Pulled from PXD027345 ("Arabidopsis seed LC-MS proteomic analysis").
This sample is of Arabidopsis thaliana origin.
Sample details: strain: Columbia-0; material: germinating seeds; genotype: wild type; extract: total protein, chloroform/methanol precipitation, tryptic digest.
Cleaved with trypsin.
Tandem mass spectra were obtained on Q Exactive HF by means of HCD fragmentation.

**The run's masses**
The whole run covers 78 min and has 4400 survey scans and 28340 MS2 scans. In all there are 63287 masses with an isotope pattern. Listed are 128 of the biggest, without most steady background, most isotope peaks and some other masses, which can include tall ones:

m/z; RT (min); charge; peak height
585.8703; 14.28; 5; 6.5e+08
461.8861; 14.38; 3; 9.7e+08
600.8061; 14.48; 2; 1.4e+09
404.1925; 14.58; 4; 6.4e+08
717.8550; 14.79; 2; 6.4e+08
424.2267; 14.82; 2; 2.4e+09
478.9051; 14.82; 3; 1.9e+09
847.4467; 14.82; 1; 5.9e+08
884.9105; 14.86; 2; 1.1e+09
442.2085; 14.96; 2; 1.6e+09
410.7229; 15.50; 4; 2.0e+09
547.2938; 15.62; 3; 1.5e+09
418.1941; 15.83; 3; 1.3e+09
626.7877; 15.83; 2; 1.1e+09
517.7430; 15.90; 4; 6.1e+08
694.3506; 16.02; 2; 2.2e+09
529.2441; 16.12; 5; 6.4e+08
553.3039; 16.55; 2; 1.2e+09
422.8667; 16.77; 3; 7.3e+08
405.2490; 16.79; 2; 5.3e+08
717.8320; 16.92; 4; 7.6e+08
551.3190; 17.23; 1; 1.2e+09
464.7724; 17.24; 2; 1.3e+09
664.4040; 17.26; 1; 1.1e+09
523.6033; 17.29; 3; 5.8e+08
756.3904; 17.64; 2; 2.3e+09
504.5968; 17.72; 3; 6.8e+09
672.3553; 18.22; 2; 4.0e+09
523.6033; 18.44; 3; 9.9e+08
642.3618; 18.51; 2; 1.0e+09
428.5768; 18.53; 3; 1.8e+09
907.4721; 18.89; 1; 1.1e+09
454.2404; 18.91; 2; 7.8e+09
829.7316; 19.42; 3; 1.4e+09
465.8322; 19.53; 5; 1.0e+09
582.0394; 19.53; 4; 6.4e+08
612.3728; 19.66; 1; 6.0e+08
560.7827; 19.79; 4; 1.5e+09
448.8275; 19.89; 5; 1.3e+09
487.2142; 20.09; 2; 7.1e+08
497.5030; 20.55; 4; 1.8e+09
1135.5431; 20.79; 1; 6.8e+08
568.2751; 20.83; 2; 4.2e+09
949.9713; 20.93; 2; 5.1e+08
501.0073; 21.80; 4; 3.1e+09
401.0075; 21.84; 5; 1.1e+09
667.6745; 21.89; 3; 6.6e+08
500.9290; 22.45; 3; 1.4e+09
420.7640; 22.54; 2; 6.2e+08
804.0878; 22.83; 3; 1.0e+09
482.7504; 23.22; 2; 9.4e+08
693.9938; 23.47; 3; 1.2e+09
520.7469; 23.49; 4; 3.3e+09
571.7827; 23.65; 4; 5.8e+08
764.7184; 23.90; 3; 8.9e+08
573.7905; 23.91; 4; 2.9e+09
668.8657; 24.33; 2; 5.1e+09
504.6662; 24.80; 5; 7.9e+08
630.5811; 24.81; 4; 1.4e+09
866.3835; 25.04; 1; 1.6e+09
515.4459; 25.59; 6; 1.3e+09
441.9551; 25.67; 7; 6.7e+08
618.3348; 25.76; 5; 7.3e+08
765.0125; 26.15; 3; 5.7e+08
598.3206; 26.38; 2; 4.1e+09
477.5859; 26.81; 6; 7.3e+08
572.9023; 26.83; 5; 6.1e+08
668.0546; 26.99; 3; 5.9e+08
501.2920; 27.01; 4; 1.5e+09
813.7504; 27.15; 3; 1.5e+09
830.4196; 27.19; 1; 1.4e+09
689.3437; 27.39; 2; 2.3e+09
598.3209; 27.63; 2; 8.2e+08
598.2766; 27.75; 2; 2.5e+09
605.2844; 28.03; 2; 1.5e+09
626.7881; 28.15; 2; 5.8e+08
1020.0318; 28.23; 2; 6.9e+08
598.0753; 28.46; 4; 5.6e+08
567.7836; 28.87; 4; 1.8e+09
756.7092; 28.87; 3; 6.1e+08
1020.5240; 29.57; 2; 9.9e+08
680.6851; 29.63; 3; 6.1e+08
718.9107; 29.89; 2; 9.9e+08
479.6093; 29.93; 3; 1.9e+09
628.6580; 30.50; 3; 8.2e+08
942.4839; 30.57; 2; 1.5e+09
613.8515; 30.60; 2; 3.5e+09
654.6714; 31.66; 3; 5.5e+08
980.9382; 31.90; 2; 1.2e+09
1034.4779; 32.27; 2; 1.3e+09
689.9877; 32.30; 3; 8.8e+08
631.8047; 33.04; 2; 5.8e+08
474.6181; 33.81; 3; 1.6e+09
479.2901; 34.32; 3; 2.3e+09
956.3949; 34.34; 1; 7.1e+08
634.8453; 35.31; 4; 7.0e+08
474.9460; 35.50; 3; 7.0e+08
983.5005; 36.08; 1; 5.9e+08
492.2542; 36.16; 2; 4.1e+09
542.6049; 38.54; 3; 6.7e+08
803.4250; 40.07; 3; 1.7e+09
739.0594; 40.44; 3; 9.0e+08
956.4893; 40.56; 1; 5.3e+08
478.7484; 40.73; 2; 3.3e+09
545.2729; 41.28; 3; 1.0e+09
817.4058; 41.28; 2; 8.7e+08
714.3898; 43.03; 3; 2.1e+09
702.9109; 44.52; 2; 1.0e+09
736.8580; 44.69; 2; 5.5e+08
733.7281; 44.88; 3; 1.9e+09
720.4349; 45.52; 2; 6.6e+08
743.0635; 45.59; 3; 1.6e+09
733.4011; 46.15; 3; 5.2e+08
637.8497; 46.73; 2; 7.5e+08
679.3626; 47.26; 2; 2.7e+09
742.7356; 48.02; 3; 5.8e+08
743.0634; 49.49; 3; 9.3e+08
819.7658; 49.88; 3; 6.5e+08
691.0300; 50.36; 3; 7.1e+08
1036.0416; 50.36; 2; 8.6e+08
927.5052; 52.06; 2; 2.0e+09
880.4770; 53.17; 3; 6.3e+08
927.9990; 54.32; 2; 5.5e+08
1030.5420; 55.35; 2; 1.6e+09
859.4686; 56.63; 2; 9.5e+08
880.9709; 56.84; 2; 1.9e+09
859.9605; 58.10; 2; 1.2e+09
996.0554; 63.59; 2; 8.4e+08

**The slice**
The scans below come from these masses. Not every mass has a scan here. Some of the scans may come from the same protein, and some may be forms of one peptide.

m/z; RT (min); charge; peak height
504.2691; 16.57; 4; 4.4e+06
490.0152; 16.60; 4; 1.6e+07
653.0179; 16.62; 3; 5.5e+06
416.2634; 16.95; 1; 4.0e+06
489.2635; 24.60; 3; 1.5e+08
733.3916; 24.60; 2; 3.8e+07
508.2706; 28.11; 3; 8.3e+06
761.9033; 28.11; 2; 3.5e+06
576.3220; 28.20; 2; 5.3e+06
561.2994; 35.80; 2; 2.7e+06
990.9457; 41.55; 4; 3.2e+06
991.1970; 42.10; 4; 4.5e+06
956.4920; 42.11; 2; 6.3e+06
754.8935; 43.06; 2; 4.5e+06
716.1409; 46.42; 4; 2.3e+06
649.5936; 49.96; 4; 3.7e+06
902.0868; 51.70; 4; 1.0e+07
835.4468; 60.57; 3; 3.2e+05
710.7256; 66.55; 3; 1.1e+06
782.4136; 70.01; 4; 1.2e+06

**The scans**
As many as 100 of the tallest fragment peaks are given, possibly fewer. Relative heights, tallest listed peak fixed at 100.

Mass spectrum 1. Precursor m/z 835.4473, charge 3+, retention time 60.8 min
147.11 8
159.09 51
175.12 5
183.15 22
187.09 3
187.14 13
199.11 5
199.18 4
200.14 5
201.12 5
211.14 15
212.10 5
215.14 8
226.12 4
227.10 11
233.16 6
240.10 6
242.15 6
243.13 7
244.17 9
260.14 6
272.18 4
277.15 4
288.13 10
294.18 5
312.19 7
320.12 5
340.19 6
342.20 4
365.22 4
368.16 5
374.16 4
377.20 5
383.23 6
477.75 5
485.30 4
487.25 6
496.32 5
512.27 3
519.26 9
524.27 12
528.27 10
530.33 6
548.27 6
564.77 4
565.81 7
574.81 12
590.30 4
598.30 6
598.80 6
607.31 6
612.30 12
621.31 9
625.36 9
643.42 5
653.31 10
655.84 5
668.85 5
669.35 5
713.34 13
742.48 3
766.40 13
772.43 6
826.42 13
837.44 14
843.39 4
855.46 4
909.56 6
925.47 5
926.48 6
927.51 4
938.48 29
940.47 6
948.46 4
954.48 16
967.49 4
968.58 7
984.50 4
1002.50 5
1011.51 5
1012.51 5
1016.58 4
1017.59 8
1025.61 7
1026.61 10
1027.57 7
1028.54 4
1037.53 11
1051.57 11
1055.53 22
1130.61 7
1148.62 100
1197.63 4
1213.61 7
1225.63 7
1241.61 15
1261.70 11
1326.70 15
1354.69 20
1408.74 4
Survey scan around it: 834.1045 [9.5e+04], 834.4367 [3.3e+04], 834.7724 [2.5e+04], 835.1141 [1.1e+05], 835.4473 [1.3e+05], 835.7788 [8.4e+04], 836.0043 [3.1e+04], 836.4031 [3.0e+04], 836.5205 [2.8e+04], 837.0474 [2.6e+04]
Top hit: GC(cam)RLPELQTWLPLTALEFTEK picked at isotope +2, near certain, 99%
From: SNF1-related protein kinase regulatory subunit gamma-like PV42a (PV42A, Q9XI37)
Fragment ions: 147.11 is y1, 377.20 is y3, 524.27 is y4, 653.31 is y5, 766.40 is y6, 837.44 is y7, 938.48 is y8, 1051.57 is y9, 1148.62 is y10, 574.81 is y10^2+, 1261.70 is y11, 374.16 is b3, 487.25 is b4, 713.34 is b6, 826.42 is b7, 954.48 is b8, 477.75 is b8^2+, 1055.53 is b9, 528.27 is b9^2+, 1241.61 is b10, 621.31 is b10^2+, 1354.69 is b11, 1130.61 is y10-H2O, 565.81 is y10-H2O^2+, 1037.53 is b9-H2O, 519.26 is b9-H2O^2+, 612.30 is b10-H2O^2+, 668.85 is b11-H2O^2+, 1213.61 is a10, 1326.70 is a11, 183.15 is LP-CO internal, 187.14 is LT-CO internal, 199.11 is PE-CO internal, 211.14 is LP internal, 215.14 is LT internal, 227.10 is PE internal, 242.15 is LQ internal, 243.13 is EL internal, 260.14 is TW-CO internal, 288.13 is TW internal, 294.18 is PLT-H2O internal, 312.19 is PLT internal, 340.19 is LPE internal, 625.36 is PLTALE internal, 159.09 is Imm-W, 669.35 is b11-H2O^2+ isotope

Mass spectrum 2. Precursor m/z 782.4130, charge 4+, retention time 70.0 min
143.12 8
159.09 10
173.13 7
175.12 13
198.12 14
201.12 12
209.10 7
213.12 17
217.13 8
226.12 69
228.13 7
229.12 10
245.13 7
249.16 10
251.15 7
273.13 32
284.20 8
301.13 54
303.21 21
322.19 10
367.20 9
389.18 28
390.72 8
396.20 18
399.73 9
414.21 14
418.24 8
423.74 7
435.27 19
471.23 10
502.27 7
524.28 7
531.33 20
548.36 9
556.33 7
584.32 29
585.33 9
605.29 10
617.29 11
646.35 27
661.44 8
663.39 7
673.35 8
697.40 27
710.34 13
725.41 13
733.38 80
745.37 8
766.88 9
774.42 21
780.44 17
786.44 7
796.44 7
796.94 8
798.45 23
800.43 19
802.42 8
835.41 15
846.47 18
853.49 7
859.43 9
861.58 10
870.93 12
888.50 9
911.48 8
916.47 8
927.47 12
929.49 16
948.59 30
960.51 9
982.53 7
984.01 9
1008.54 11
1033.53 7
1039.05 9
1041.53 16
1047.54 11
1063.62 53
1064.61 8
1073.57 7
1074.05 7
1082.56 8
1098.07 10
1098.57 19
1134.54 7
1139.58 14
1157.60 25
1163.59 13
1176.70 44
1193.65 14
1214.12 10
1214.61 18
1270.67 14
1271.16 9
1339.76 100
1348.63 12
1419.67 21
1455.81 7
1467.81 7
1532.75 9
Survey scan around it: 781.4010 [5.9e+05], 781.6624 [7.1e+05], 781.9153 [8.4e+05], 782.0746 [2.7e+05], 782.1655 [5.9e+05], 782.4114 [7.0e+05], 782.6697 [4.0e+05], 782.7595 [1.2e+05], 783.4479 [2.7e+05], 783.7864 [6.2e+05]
Top hit: HYIGILTMLDILAHIAGEDSNLSDLDRK picked at isotope +3, near certain, 99%
From: SNF1-related protein kinase regulatory subunit gamma-like PV42a (PV42A, Q9XI37)
Fragment ions: 303.21 is y2, 418.24 is y3, 531.33 is y4, 646.35 is y5, 733.38 is y6, 367.20 is y6^2+, 245.13 is y6^3+, 846.47 is y7, 423.74 is y7^2+, 960.51 is y8, 1047.54 is y9, 524.28 is y9^2+, 1348.63 is y12, 1419.67 is y13, 710.34 is y13^2+, 1532.75 is y14, 766.88 is y14^2+, 835.41 is y15^2+, 870.93 is y16^2+, 927.47 is y17^2+, 984.01 is y18^2+, 1041.53 is y19^2+, 1098.07 is y20^2+, 1163.59 is y21^2+, 1214.12 is y22^2+, 301.13 is b2, 414.21 is b3, 471.23 is b4, 584.32 is b5, 697.40 is b6, 798.45 is b7, 399.73 is b7^2+, 929.49 is b8, 1157.60 is b10, 1270.67 is b11, 796.44 is b14^2+, 888.50 is b16^2+, 1039.05 is b19^2+, 1082.56 is b20^2+, 1139.58 is b21^2+, 396.20 is b3-H2O, 780.44 is b7-H2O, 390.72 is b7-H2O^2+, 911.48 is b8-H2O, 1073.57 is b20-H2O^2+, 273.13 is a2, 173.13 is LS-CO internal, 201.12 is LS internal, 209.10 is AH internal, 228.13 is NL internal, 229.12 is LD internal, 251.15 is HI internal, 284.20 is IGI internal, 322.19 is LAH internal, 435.27 is ILAH internal, 796.94 is b14^2+ isotope, 1098.57 is y20^2+ isotope, 1214.61 is y22^2+ isotope

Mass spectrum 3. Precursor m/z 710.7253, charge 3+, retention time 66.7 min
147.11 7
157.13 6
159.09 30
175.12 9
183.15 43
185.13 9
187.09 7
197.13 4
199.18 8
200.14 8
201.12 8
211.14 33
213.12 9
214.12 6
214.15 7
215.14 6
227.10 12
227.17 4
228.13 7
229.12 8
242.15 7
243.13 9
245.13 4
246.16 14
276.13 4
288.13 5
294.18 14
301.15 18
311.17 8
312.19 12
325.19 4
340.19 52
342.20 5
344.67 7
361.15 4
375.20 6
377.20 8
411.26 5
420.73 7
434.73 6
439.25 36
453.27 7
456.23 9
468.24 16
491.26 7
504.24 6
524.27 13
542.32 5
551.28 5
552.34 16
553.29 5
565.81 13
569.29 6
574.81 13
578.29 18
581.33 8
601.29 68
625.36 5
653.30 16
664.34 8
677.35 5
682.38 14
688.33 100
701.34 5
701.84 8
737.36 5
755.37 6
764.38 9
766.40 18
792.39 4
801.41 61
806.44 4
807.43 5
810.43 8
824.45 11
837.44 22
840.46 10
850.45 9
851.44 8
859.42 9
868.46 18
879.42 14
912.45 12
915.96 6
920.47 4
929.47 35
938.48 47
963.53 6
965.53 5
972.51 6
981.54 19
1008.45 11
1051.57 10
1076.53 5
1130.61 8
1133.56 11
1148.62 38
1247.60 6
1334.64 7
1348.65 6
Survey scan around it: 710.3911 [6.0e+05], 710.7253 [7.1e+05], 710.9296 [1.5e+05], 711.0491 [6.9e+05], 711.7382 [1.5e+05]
Top hit: LPELQTWLPLTALEFTEK picked at isotope +1, near certain, 99%
From: SNF1-related protein kinase regulatory subunit gamma-like PV42a (PV42A, Q9XI37)
Fragment ions: 147.11 is y1, 377.20 is y3, 524.27 is y4, 766.40 is y6, 837.44 is y7, 938.48 is y8, 1051.57 is y9, 1148.62 is y10, 574.81 is y10^2+, 211.14 is b2, 340.19 is b3, 453.27 is b4, 581.33 is b5, 682.38 is b6, 868.46 is b7, 981.54 is b8, 920.47 is y8-H2O, 1130.61 is y10-H2O, 565.81 is y10-H2O^2+, 850.45 is b7-H2O, 963.53 is b8-H2O, 183.15 is a2, 312.19 is a3, 840.46 is a7, 468.24 is PELQ internal, 569.29 is PELQT internal, 625.36 is PLTALE internal, 755.37 is PELQTW internal, 159.09 is Imm-W

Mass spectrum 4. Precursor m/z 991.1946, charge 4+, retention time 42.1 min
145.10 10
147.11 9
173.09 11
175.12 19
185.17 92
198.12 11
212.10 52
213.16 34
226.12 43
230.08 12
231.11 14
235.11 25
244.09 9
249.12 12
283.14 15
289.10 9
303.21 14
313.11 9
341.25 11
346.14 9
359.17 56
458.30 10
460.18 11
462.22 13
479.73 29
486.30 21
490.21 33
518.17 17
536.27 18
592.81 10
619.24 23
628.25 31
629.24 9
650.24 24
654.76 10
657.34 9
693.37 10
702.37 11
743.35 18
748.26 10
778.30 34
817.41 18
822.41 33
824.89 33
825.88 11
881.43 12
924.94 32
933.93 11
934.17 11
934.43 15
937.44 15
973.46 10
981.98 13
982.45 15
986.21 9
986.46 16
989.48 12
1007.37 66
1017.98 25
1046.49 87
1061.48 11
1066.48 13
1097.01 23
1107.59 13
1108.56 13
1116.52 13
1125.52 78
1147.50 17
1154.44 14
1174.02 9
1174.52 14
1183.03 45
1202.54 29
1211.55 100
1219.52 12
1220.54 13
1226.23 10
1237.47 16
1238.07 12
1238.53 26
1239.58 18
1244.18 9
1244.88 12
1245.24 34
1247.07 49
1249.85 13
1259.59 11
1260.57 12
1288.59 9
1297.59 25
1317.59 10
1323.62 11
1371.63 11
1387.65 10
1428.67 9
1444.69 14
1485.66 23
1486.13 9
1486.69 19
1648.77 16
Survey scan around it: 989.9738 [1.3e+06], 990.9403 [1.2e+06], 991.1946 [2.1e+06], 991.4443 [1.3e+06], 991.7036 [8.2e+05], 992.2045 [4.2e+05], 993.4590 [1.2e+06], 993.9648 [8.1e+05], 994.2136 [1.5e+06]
Top hit: VIPNFMC(cam)QGGDFTAGN(deam)GTGGESIYGSKFEDENFERK picked at isotope +2, very likely, 90%
From: Peptidyl-prolyl cis-trans isomerase CYP18-3 (CYP18-3, P34790)
Fragment ions: 147.11 is y1, 303.21 is y2, 693.37 is y5, 822.41 is y6, 937.44 is y7, 1066.48 is y8, 1428.67 is y11, 743.35 is y12^2+, 1648.77 is y13, 824.89 is y13^2+, 881.43 is y14^2+, 924.94 is y15^2+, 1017.98 is y17^2+, 1046.49 is y18^2+, 1097.01 is y19^2+, 1125.52 is y20^2+, 1183.03 is y21^2+, 1211.55 is y22^2+, 1247.07 is y23^2+, 1297.59 is y24^2+, 1485.66 is y28^2+, 213.16 is b2, 702.37 is b6, 1219.52 is b11, 1116.52 is y20-H2O^2+, 1174.02 is y21-H2O^2+, 1174.52 is y21-NH3^2+, 1202.54 is y22-H2O^2+, 1238.07 is y23-H2O^2+, 1288.59 is y24-H2O^2+, 185.17 is a2, 145.10 is TA-CO internal, 173.09 is TA internal, 212.10 is PN internal, 230.08 is GGD internal, 231.11 is FT-H2O internal, 244.09 is EN internal, 249.12 is FT internal, 289.10 is C(cam)Q internal, 359.17 is PNF internal, 490.21 is PNFM internal, 650.24 is PNFMC(cam) internal, 778.30 is PNFMC(cam)Q internal

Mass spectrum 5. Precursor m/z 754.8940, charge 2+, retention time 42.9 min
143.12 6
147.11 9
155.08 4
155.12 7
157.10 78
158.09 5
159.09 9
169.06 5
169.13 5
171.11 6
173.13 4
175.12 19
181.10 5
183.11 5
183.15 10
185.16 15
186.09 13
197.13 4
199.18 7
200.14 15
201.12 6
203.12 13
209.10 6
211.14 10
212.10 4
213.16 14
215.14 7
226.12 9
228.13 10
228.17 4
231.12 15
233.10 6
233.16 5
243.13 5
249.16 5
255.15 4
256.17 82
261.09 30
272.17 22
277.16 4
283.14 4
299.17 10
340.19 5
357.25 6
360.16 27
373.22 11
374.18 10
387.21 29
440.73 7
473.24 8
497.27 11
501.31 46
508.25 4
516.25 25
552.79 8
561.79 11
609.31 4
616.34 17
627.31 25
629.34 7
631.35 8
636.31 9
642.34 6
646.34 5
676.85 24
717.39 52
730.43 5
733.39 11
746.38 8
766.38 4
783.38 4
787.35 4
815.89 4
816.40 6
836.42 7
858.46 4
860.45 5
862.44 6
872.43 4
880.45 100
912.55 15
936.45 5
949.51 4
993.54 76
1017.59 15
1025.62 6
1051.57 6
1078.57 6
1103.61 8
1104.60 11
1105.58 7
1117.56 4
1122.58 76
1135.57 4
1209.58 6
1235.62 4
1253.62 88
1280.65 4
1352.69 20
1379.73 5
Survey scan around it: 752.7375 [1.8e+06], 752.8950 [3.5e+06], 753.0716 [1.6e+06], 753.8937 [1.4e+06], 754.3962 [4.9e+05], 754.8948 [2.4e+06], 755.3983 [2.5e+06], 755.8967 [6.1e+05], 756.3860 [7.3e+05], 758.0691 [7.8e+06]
Top hit: (carb)-IVMELYTDKTPR, very likely, 90%
From: Peptidyl-prolyl cis-trans isomerase CYP18-3 (CYP18-3, P34790)
Fragment ions: 175.12 is y1, 272.17 is y2, 373.22 is y3, 501.31 is y4, 616.34 is y5, 717.39 is y6, 880.45 is y7, 440.73 is y7^2+, 993.54 is y8, 497.27 is y8^2+, 1122.58 is y9, 561.79 is y9^2+, 1253.62 is y10, 627.31 is y10^2+, 1352.69 is y11, 676.85 is y11^2+, 157.10 is b1, 256.17 is b2, 387.21 is b3, 516.25 is b4, 629.34 is b5, 158.09 is y1-NH3, 255.15 is y2-NH3, 862.44 is y7-H2O, 552.79 is y9-H2O^2+, 1235.62 is y10-H2O, 228.17 is a2, 746.38 is precursor-NH3^2+, 203.12 is VM-CO internal, 215.14 is EL-CO internal, 231.12 is VM internal, 233.10 is ME-CO internal, 243.13 is EL internal, 249.16 is LY-CO internal, 261.09 is ME internal, 277.16 is LY internal, 360.16 is VME internal, 374.18 is MEL internal, 473.24 is VMEL internal

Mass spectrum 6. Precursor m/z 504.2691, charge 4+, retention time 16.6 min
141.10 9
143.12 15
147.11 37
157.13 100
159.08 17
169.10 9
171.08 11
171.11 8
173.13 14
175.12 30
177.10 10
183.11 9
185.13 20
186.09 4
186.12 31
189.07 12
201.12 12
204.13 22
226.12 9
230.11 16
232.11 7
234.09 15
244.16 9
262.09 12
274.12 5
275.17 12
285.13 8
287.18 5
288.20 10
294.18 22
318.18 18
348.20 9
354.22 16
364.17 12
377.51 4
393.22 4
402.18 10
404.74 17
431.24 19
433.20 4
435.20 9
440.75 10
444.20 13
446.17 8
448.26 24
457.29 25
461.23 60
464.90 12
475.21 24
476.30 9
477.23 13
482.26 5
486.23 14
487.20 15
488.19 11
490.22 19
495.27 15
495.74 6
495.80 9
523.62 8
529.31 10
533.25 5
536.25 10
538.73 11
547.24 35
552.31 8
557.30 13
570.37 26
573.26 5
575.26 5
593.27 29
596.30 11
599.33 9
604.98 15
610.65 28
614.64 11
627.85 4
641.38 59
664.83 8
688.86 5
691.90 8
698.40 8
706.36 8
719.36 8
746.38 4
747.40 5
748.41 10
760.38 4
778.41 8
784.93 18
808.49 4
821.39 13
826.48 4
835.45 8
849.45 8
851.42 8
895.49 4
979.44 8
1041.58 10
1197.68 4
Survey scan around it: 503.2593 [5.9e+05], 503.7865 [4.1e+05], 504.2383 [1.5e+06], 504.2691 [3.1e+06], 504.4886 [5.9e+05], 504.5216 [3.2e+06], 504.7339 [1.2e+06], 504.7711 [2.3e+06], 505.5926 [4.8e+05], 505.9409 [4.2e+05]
Top hit: ALC(cam)TGEKGVGGTGK(cam)PLHFK, long shot, 35%; or ALC(cam)TGEK(cam)GVGGTGKPLHFK, long shot, 30%; or something else, long shot, 35%
Positional isomers that this scan does not fully resolve.
From: Peptidyl-prolyl cis-trans isomerase CYP18-3 (CYP18-3, P34790), if the peptide is right
Fragment ions (top candidate): 147.11 is y1, 294.18 is y2, 431.24 is y3, 641.38 is y5, 826.48 is y6, 1041.58 is y9, 1197.68 is y11, 599.33 is y11^2+, 627.85 is y12^2+, 691.90 is y13^2+, 784.93 is y15^2+, 523.62 is y15^3+, 835.45 is y16^2+, 557.30 is y16^3+, 610.65 is y17^3+, 185.13 is b2, 760.38 is b7, 747.40 is y14-H2O^2+, 157.13 is a2, 348.20 is PLH internal, 495.27 is PLHF internal

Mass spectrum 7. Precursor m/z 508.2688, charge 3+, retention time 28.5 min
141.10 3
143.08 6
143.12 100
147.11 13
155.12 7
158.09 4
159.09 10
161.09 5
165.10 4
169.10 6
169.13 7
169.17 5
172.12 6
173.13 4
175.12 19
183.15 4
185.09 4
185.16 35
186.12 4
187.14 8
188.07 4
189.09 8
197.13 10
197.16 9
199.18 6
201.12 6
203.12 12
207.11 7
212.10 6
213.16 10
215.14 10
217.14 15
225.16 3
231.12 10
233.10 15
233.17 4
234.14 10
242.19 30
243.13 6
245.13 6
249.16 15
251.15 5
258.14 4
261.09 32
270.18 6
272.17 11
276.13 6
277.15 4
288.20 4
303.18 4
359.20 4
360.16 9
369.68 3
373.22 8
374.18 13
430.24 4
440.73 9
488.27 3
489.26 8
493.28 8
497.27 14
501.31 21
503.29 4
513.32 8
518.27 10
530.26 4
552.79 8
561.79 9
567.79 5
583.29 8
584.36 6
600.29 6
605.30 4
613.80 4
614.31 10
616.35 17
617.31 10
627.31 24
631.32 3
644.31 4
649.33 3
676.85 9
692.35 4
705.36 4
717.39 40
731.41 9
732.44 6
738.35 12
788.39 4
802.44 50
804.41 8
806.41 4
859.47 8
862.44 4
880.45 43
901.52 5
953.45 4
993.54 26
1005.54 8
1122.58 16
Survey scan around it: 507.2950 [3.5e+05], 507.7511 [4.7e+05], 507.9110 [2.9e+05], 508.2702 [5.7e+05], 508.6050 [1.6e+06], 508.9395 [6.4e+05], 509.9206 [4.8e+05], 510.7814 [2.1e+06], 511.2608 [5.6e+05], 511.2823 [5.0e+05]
Relative to scan 5, this peptide measures about 14.01 Da heavier. The peaks in common include scan 5's y7, y7^2+, y8, y8^2+, y9, y9^2+, y10^2+ and y11^2+. Moved by the same mass: that scan's b2 to 270.18, b4 to 530.26.
Top hit: (cam)-IVMELYTDKTPR, likely, 70%; or something else, long shot, 30%
From: Peptidyl-prolyl cis-trans isomerase CYP18-3 (CYP18-3, P34790), if the peptide is right
Fragment ions: 175.12 is y1, 272.17 is y2, 373.22 is y3, 501.31 is y4, 616.35 is y5, 717.39 is y6, 359.20 is y6^2+, 880.45 is y7, 440.73 is y7^2+, 993.54 is y8, 497.27 is y8^2+, 1122.58 is y9, 561.79 is y9^2+, 627.31 is y10^2+, 676.85 is y11^2+, 270.18 is b2, 530.26 is b4, 806.41 is b6, 158.09 is y1-NH3, 862.44 is y7-H2O, 488.27 is y8-H2O^2+, 552.79 is y9-H2O^2+, 617.31 is b10-H2O^2+, 143.12 is a1, 242.19 is a2, 203.12 is VM-CO internal, 215.14 is EL-CO internal, 231.12 is VM internal, 233.10 is ME-CO internal, 243.13 is EL internal, 249.16 is LY-CO internal, 261.09 is ME internal, 277.15 is LY internal, 360.16 is VME internal, 374.18 is MEL internal

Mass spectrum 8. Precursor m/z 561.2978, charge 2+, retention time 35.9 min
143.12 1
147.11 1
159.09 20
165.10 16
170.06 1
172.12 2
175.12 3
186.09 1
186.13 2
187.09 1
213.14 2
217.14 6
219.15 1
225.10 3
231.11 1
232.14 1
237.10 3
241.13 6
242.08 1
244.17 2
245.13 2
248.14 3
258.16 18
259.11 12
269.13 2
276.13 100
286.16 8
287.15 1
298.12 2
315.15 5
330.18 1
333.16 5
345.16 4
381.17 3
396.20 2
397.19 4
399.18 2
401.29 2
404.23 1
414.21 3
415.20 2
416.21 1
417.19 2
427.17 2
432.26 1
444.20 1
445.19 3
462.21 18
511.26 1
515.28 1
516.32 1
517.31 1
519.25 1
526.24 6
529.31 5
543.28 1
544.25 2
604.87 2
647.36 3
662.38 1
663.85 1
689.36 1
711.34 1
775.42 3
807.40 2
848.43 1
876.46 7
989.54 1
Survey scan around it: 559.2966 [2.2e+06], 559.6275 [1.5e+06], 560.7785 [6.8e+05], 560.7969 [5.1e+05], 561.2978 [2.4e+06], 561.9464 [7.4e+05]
Top hit: MLTQMDLLR picked at isotope +1, very likely, 85%; or something else, long shot, 15%
From: SNF1-related protein kinase regulatory subunit gamma-like PV42a (PV42A, Q9XI37)
Fragment ions: 175.12 is y1, 401.29 is y3, 647.36 is y5, 775.42 is y6, 876.46 is y7, 989.54 is y8, 245.13 is b2, 217.14 is a2

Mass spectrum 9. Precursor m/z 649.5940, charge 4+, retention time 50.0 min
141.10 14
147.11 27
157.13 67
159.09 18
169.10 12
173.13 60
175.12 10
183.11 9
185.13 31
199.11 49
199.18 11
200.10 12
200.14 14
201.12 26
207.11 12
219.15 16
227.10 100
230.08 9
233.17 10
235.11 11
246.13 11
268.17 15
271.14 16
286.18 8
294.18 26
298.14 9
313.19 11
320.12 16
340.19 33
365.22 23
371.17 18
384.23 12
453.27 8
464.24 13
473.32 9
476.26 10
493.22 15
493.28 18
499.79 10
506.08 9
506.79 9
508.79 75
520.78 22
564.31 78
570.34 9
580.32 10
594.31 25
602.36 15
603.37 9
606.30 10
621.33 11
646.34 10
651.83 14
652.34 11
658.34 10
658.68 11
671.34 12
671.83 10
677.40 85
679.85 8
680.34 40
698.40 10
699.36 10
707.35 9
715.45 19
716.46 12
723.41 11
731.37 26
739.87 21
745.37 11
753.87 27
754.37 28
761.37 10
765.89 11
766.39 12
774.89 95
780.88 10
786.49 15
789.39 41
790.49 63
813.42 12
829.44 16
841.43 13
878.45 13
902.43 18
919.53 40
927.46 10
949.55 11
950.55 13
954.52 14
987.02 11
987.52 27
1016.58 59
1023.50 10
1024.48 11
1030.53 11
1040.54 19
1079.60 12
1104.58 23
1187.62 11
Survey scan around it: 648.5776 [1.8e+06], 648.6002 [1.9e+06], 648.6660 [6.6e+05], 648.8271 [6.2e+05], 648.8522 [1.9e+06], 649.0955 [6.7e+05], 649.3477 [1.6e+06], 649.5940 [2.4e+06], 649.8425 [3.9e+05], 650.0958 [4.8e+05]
Top hit: no reliable match

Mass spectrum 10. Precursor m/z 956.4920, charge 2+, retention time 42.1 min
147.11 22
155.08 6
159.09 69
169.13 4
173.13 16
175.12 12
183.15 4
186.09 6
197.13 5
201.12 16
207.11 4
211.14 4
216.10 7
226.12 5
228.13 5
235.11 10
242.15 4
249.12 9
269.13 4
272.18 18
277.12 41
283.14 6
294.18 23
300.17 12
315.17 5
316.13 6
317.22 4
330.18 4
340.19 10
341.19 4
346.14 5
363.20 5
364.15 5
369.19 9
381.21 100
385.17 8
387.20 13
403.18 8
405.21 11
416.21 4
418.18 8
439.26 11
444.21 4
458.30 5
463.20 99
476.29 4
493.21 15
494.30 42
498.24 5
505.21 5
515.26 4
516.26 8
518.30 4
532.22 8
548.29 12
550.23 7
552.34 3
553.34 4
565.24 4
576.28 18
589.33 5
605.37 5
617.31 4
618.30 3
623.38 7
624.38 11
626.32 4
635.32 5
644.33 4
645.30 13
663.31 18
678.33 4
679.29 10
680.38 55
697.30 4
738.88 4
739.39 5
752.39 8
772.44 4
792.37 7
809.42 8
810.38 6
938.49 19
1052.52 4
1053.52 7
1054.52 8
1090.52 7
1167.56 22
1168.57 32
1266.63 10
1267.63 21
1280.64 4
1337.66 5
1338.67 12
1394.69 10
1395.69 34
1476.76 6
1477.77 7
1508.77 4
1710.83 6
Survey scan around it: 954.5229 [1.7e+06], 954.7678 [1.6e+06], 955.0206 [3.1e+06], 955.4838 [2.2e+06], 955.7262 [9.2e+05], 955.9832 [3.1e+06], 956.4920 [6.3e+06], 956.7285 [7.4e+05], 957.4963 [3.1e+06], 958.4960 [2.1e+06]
Top hit: SISDLGAVNDSVYAITER picked at isotope +2, very likely, 90%; or SISDLGAVN(deam)DSVYAITER picked at isotope +1, long shot, 5%
A deamidated peptide is hard to tell from a heavier isotope of the unmodified one.
From: SNF1-related protein kinase regulatory subunit gamma-like PV42a (PV42A, Q9XI37)
Fragment ions (top candidate): 175.12 is y1, 405.21 is y3, 518.30 is y4, 589.33 is y5, 752.39 is y6, 938.49 is y8, 1053.52 is y9, 1167.56 is y10, 1266.63 is y11, 1337.66 is y12, 1394.69 is y13, 201.12 is b2, 403.18 is b4, 385.17 is b4-H2O, 173.13 is a2, 1054.52 is y9 isotope, 1168.57 is y10 isotope, 1267.63 is y11 isotope, 1338.67 is y12 isotope, 1395.69 is y13 isotope

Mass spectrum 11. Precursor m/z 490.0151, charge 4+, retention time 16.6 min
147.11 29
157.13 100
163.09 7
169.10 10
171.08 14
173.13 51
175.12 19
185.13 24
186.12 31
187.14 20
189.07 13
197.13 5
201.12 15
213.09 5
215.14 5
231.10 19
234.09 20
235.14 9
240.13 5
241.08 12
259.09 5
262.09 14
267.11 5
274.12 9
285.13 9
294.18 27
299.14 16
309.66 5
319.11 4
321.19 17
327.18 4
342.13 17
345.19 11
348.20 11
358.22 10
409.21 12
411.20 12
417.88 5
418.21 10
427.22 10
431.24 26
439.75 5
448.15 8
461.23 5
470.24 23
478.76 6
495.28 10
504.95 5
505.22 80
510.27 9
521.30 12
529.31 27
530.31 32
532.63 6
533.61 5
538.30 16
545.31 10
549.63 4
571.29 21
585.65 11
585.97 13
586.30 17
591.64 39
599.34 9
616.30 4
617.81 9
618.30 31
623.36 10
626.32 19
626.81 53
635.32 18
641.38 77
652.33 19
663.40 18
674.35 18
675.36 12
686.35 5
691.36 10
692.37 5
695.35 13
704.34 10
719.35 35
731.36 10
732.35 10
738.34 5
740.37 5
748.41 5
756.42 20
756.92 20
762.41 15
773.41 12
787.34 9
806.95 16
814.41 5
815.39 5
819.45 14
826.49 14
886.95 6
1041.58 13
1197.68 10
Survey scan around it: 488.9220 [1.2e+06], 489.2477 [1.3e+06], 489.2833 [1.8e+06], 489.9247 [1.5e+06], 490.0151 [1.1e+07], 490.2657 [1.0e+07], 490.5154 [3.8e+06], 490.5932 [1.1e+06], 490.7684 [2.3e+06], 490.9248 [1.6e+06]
Top hit: ALC(cam)TGEKGVGGTGKPLHFK, near certain, 99%
From: Peptidyl-prolyl cis-trans isomerase CYP18-3 (CYP18-3, P34790)
Fragment ions: 147.11 is y1, 294.18 is y2, 431.24 is y3, 641.38 is y5, 321.19 is y5^2+, 826.49 is y7, 1041.58 is y10, 521.30 is y10^2+, 1197.68 is y12, 599.34 is y12^2+, 663.40 is y13^2+, 756.42 is y15^2+, 806.95 is y16^2+, 538.30 is y16^3+, 886.95 is y17^2+, 591.64 is y17^3+, 185.13 is b2, 157.13 is a2, 319.11 is C(cam)TG internal, 348.20 is PLH internal, 448.15 is C(cam)TGE internal, 495.28 is PLHF internal, 756.92 is y15^2+ isotope
Probably mixed in: TRPDPQVEIQER, 3+, precursor 489.92. Ions: 175.12 is y1, 470.24 is b4, 545.31 is y4, 674.35 is y5, 695.35 is b6, 773.41 is y6

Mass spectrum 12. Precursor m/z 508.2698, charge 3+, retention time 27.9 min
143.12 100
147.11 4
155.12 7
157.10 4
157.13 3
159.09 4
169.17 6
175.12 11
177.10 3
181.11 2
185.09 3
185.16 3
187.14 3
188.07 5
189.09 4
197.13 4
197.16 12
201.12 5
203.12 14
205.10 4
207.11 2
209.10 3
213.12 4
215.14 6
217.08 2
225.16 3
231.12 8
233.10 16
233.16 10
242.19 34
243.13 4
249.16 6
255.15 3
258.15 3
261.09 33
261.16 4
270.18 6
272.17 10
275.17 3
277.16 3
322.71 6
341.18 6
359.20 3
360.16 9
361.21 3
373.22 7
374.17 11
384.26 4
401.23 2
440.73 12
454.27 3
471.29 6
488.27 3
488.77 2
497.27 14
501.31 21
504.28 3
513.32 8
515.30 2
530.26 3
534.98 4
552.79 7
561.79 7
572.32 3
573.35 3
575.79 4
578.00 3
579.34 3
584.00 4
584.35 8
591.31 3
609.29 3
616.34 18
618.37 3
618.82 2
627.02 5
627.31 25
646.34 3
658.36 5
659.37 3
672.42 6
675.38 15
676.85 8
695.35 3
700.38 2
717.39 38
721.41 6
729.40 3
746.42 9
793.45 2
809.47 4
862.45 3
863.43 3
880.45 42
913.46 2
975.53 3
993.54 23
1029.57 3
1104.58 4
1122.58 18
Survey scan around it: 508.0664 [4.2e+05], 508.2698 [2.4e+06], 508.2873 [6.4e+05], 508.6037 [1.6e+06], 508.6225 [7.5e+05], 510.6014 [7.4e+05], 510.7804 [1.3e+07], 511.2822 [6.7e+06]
Against scan 5, this peptide measures about 14.01 Da heavier. Shared peaks include that scan's y7, y7^2+, y8, y8^2+, y9, y9^2+, y10^2+ and y11^2+. Moved by the same mass: scan 5's b2 to 270.18, b3 to 401.23, b4 to 530.26.
Top hit: (cam)-IVMELYTDKTPR, very likely, 85%; or something else, long shot, 15%
From: Peptidyl-prolyl cis-trans isomerase CYP18-3 (CYP18-3, P34790)
Fragment ions: 175.12 is y1, 272.17 is y2, 373.22 is y3, 501.31 is y4, 616.34 is y5, 717.39 is y6, 359.20 is y6^2+, 880.45 is y7, 440.73 is y7^2+, 993.54 is y8, 497.27 is y8^2+, 1122.58 is y9, 561.79 is y9^2+, 627.31 is y10^2+, 676.85 is y11^2+, 270.18 is b2, 401.23 is b3, 530.26 is b4, 255.15 is y2-NH3, 863.43 is y7-NH3, 975.53 is y8-H2O, 1104.58 is y9-H2O, 552.79 is y9-H2O^2+, 143.12 is a1, 242.19 is a2, 189.09 is TD-CO internal, 203.12 is VM-CO internal, 215.14 is EL-CO internal, 217.08 is TD internal, 231.12 is VM internal, 233.10 is ME-CO internal, 243.13 is EL internal, 249.16 is LY-CO internal, 261.09 is ME internal, 277.16 is LY internal, 360.16 is VME internal, 374.17 is MEL internal

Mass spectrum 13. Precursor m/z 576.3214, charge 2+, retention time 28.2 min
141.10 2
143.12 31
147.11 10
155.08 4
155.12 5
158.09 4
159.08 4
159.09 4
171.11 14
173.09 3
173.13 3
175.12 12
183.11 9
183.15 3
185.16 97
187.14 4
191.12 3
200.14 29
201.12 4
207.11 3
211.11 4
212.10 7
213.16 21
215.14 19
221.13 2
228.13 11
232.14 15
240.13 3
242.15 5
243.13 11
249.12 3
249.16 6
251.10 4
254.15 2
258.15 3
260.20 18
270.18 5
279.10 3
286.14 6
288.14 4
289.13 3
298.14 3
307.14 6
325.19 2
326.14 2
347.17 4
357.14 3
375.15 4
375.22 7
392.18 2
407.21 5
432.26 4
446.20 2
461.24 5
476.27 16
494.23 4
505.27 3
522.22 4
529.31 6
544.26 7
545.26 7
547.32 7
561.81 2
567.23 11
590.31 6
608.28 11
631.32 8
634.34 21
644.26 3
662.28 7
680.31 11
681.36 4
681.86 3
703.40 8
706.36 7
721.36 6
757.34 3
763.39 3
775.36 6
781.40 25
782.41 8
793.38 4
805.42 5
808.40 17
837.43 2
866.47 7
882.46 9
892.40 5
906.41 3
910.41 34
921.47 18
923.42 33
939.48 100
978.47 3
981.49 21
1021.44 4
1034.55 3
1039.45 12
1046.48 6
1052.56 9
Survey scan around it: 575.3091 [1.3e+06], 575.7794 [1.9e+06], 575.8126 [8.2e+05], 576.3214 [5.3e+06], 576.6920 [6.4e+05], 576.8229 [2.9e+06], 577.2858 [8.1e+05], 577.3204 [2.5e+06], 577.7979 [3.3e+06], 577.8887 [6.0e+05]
Top hit: VIGTFSATDLK, near certain, 99%
From: SNF1-related protein kinase regulatory subunit gamma-like PV42a (PV42A, Q9XI37)
Fragment ions: 147.11 is y1, 260.20 is y2, 375.22 is y3, 476.27 is y4, 634.34 is y6, 882.46 is y8, 939.48 is y9, 1052.56 is y10, 213.16 is b2, 270.18 is b3, 921.47 is y9-H2O, 461.24 is y9-H2O^2+, 1034.55 is y10-H2O, 185.16 is a2

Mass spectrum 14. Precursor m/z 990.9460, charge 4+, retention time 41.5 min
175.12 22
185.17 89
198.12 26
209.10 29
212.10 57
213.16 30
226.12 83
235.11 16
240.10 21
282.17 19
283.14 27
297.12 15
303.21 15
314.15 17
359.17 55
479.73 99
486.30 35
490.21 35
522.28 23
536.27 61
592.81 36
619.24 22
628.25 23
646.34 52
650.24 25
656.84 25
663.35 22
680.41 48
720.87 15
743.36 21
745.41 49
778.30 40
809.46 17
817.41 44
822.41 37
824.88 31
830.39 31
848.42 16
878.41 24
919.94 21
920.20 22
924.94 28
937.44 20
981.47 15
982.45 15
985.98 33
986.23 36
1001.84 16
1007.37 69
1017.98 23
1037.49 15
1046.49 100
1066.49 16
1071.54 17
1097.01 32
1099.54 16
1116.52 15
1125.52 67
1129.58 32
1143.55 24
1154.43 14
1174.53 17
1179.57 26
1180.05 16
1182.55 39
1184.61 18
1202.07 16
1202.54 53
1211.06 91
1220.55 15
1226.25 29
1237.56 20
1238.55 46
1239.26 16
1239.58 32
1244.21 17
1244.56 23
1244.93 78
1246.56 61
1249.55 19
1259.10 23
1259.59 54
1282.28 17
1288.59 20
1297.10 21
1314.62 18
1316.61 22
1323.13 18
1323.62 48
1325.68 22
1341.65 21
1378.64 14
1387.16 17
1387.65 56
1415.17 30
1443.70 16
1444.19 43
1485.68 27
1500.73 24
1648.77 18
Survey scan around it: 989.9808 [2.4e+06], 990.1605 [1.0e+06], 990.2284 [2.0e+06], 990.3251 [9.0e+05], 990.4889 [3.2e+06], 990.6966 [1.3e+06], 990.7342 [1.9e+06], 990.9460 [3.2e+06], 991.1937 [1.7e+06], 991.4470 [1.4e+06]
Top hit: VIPN(deam)FMC(cam)QGGDFTAGNGTGGESIYGSKFEDENFERK picked at isotope +1, toss-up, 55%; or VIPNFMC(cam)QGGDFTAGNGTGGESIYGSKFEDENFERK picked at isotope +2, long shot, 20%; or VIPNFMC(cam)Q(deam)GGDFTAGNGTGGESIYGSKFEDENFERK picked at isotope +1, long shot, 10%
A deamidated peptide is hard to tell from a heavier isotope of the unmodified one.
From: Peptidyl-prolyl cis-trans isomerase CYP18-3 (CYP18-3, P34790)
Fragment ions (top candidate): 303.21 is y2, 822.41 is y6, 937.44 is y7, 1066.49 is y8, 1341.65 is y10, 1485.68 is y12, 743.36 is y12^2+, 1648.77 is y13, 824.88 is y13^2+, 924.94 is y15^2+, 1017.98 is y17^2+, 1046.49 is y18^2+, 1097.01 is y19^2+, 1125.52 is y20^2+, 1182.55 is y21^2+, 1211.06 is y22^2+, 1246.56 is y23^2+, 1297.10 is y24^2+, 213.16 is b2, 1323.62 is y10-H2O, 1037.49 is y18-H2O^2+, 1116.52 is y20-H2O^2+, 1202.07 is y22-H2O^2+, 1202.54 is y22-NH3^2+, 1237.56 is y23-H2O^2+, 1288.59 is y24-NH3^2+, 185.17 is a2

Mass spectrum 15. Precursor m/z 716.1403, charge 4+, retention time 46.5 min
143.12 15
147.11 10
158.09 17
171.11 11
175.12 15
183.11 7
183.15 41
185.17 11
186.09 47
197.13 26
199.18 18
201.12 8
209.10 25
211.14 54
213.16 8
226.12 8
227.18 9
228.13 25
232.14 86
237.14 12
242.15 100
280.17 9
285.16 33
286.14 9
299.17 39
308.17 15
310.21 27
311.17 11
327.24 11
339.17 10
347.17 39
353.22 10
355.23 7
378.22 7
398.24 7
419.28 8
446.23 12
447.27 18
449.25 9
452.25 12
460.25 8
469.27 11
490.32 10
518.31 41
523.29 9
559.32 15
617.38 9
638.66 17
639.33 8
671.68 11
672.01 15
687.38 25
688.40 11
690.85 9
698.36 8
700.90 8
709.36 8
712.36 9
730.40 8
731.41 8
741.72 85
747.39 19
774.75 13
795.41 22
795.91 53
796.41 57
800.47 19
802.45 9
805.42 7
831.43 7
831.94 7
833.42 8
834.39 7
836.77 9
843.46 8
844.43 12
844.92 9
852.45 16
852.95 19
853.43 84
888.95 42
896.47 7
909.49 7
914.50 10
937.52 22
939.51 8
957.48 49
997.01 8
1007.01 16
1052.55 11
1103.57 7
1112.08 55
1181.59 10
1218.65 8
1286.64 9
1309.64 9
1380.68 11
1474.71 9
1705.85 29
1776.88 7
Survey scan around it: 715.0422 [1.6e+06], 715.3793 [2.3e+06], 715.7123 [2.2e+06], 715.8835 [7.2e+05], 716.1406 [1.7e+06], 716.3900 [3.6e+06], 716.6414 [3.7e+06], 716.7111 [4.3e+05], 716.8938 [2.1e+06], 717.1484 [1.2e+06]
Top hit: GALLNAVPIVHAPDIAQEDHLQLVN(deam)GR, near certain, 99%
From: SNF1-related protein kinase regulatory subunit gamma-like PV42a (PV42A, Q9XI37)
Fragment ions: 175.12 is y1, 232.14 is y2, 347.17 is y3, 446.23 is y4, 559.32 is y5, 280.17 is y5^2+, 687.38 is y6, 800.47 is y7, 937.52 is y8, 1052.55 is y9, 1181.59 is y10, 1309.64 is y11, 1380.68 is y12, 690.85 is y12^2+, 747.39 is y13^2+, 1705.85 is y15, 853.43 is y15^2+, 1776.88 is y16, 888.95 is y16^2+, 957.48 is y17^2+, 638.66 is y17^3+, 1007.01 is y18^2+, 671.68 is y18^3+, 709.36 is y19^3+, 1112.08 is y20^2+, 741.72 is y20^3+, 774.75 is y21^3+, 242.15 is b3, 355.23 is b4, 896.47 is b26^3+, 158.09 is y1-NH3, 844.43 is y15-H2O^2+, 844.92 is y15-NH3^2+, 1103.57 is y20-NH3^2+, 452.25 is b5-NH3, 523.29 is b6-NH3, 327.24 is a4, 143.12 is AV-CO internal, 171.11 is AV internal, 183.15 is PI-CO internal, 185.17 is IV-CO internal, 186.09 is NA internal, 197.13 is VP internal, 199.18 is LL-CO internal, 209.10 is HA internal, 211.14 is PI internal, 213.16 is IV internal, 227.18 is LL internal, 228.13 is LN internal, 237.14 is VH internal, 285.16 is NAV internal, 299.17 is LNA internal, 308.17 is VHA internal, 310.21 is VPI internal, 398.24 is LNAV internal, 447.27 is PIVH internal, 518.31 is PIVHA internal, 672.01 is y18^3+ isotope

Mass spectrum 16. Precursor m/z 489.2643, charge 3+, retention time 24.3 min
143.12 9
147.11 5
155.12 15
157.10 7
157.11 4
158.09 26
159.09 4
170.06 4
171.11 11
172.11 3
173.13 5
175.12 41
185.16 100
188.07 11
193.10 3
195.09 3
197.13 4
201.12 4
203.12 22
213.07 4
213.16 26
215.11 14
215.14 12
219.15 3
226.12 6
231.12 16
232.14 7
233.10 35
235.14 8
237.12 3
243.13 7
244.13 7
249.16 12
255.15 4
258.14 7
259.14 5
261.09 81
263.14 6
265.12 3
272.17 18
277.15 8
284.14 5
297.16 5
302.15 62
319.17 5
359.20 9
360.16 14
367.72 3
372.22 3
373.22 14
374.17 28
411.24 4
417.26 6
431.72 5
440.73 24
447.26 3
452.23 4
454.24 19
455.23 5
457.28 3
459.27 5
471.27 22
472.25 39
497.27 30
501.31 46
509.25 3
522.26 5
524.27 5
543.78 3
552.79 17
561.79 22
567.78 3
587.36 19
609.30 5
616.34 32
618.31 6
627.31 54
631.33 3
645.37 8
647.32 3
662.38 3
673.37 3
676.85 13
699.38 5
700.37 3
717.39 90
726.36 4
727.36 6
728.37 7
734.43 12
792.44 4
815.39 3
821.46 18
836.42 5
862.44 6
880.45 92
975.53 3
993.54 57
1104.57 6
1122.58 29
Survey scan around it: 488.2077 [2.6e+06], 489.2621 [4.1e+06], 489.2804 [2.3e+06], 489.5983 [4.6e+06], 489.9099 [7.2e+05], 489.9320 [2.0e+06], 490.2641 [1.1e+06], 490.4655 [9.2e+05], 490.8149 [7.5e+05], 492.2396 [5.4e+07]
Relative to scan 12, this peptide measures about 57.02 Da lighter. The peaks in common include that scan's y7, y7^2+, y8, y8^2+, y9, y9^2+, y10^2+ and y11^2+. Shifted by that mass: scan 12's b2 to 213.16.
Top hit: IVMELYTDKTPR, near certain, 99%
From: Peptidyl-prolyl cis-trans isomerase CYP18-3 (CYP18-3, P34790)
Fragment ions: 175.12 is y1, 272.17 is y2, 373.22 is y3, 501.31 is y4, 616.34 is y5, 717.39 is y6, 359.20 is y6^2+, 880.45 is y7, 440.73 is y7^2+, 993.54 is y8, 497.27 is y8^2+, 1122.58 is y9, 561.79 is y9^2+, 627.31 is y10^2+, 676.85 is y11^2+, 213.16 is b2, 157.11 is y1-H2O, 158.09 is y1-NH3, 255.15 is y2-NH3, 699.38 is y6-H2O, 862.44 is y7-H2O, 431.72 is y7-H2O^2+, 975.53 is y8-H2O, 1104.57 is y9-H2O, 552.79 is y9-H2O^2+, 618.31 is y10-H2O^2+, 455.23 is b4-H2O, 185.16 is a2, 203.12 is VM-CO internal, 215.14 is EL-CO internal, 231.12 is VM internal, 233.10 is ME-CO internal, 237.12 is YT-CO internal, 243.13 is EL internal, 244.13 is DK internal, 249.16 is LY-CO internal, 261.09 is ME internal, 265.12 is YT internal, 277.15 is LY internal, 360.16 is VME internal, 374.17 is MEL internal

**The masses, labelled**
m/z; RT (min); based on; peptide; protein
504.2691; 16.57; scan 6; ALC(cam)TGEKGVGGTGK(cam)PLHFK (only a guess); CYP18-3, if the peptide is right
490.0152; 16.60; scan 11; ALC(cam)TGEKGVGGTGKPLHFK; CYP18-3
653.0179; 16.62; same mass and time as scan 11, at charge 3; ALC(cam)TGEKGVGGTGKPLHFK; CYP18-3
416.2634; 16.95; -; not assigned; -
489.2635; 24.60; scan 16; IVMELYTDKTPR; CYP18-3
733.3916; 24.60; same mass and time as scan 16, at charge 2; IVMELYTDKTPR; CYP18-3
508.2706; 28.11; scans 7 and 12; (cam)-IVMELYTDKTPR; CYP18-3
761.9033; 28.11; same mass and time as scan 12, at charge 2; (cam)-IVMELYTDKTPR; CYP18-3
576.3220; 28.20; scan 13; VIGTFSATDLK; PV42A
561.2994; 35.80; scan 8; MLTQMDLLR picked at isotope +1; PV42A
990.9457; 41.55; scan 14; VIPN(deam)FMC(cam)QGGDFTAGNGTGGESIYGSKFEDENFERK picked at isotope +1 (uncertain); CYP18-3
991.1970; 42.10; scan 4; VIPNFMC(cam)QGGDFTAGN(deam)GTGGESIYGSKFEDENFERK picked at isotope +2; CYP18-3
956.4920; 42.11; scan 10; SISDLGAVNDSVYAITER picked at isotope +2; PV42A
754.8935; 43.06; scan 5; (carb)-IVMELYTDKTPR; CYP18-3
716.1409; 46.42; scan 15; GALLNAVPIVHAPDIAQEDHLQLVN(deam)GR; PV42A
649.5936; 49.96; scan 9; not assigned; -
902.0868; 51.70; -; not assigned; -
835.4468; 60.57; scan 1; GC(cam)RLPELQTWLPLTALEFTEK picked at isotope +2; PV42A
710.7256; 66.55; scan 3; LPELQTWLPLTALEFTEK picked at isotope +1; PV42A
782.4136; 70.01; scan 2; HYIGILTMLDILAHIAGEDSNLSDLDRK picked at isotope +3; PV42A

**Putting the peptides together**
- Scans 1, 2, 3, 8, 10, 13 and 15: 7 peptides of SNF1-related protein kinase regulatory subunit gamma-like PV42a (PV42A, Q9XI37). These scans cover residues 82-109, 178-186, 203-220, 232-258 and 262-293 of its 352 residues.
- Scans 4, 5, 11, 12, 14 and 16: 3 peptides of Peptidyl-prolyl cis-trans isomerase CYP18-3 (CYP18-3, P34790). These scans cover residues 20-31, 38-56 and 63-98 of its 172 residues. Scans 6 and 7 may belong here too.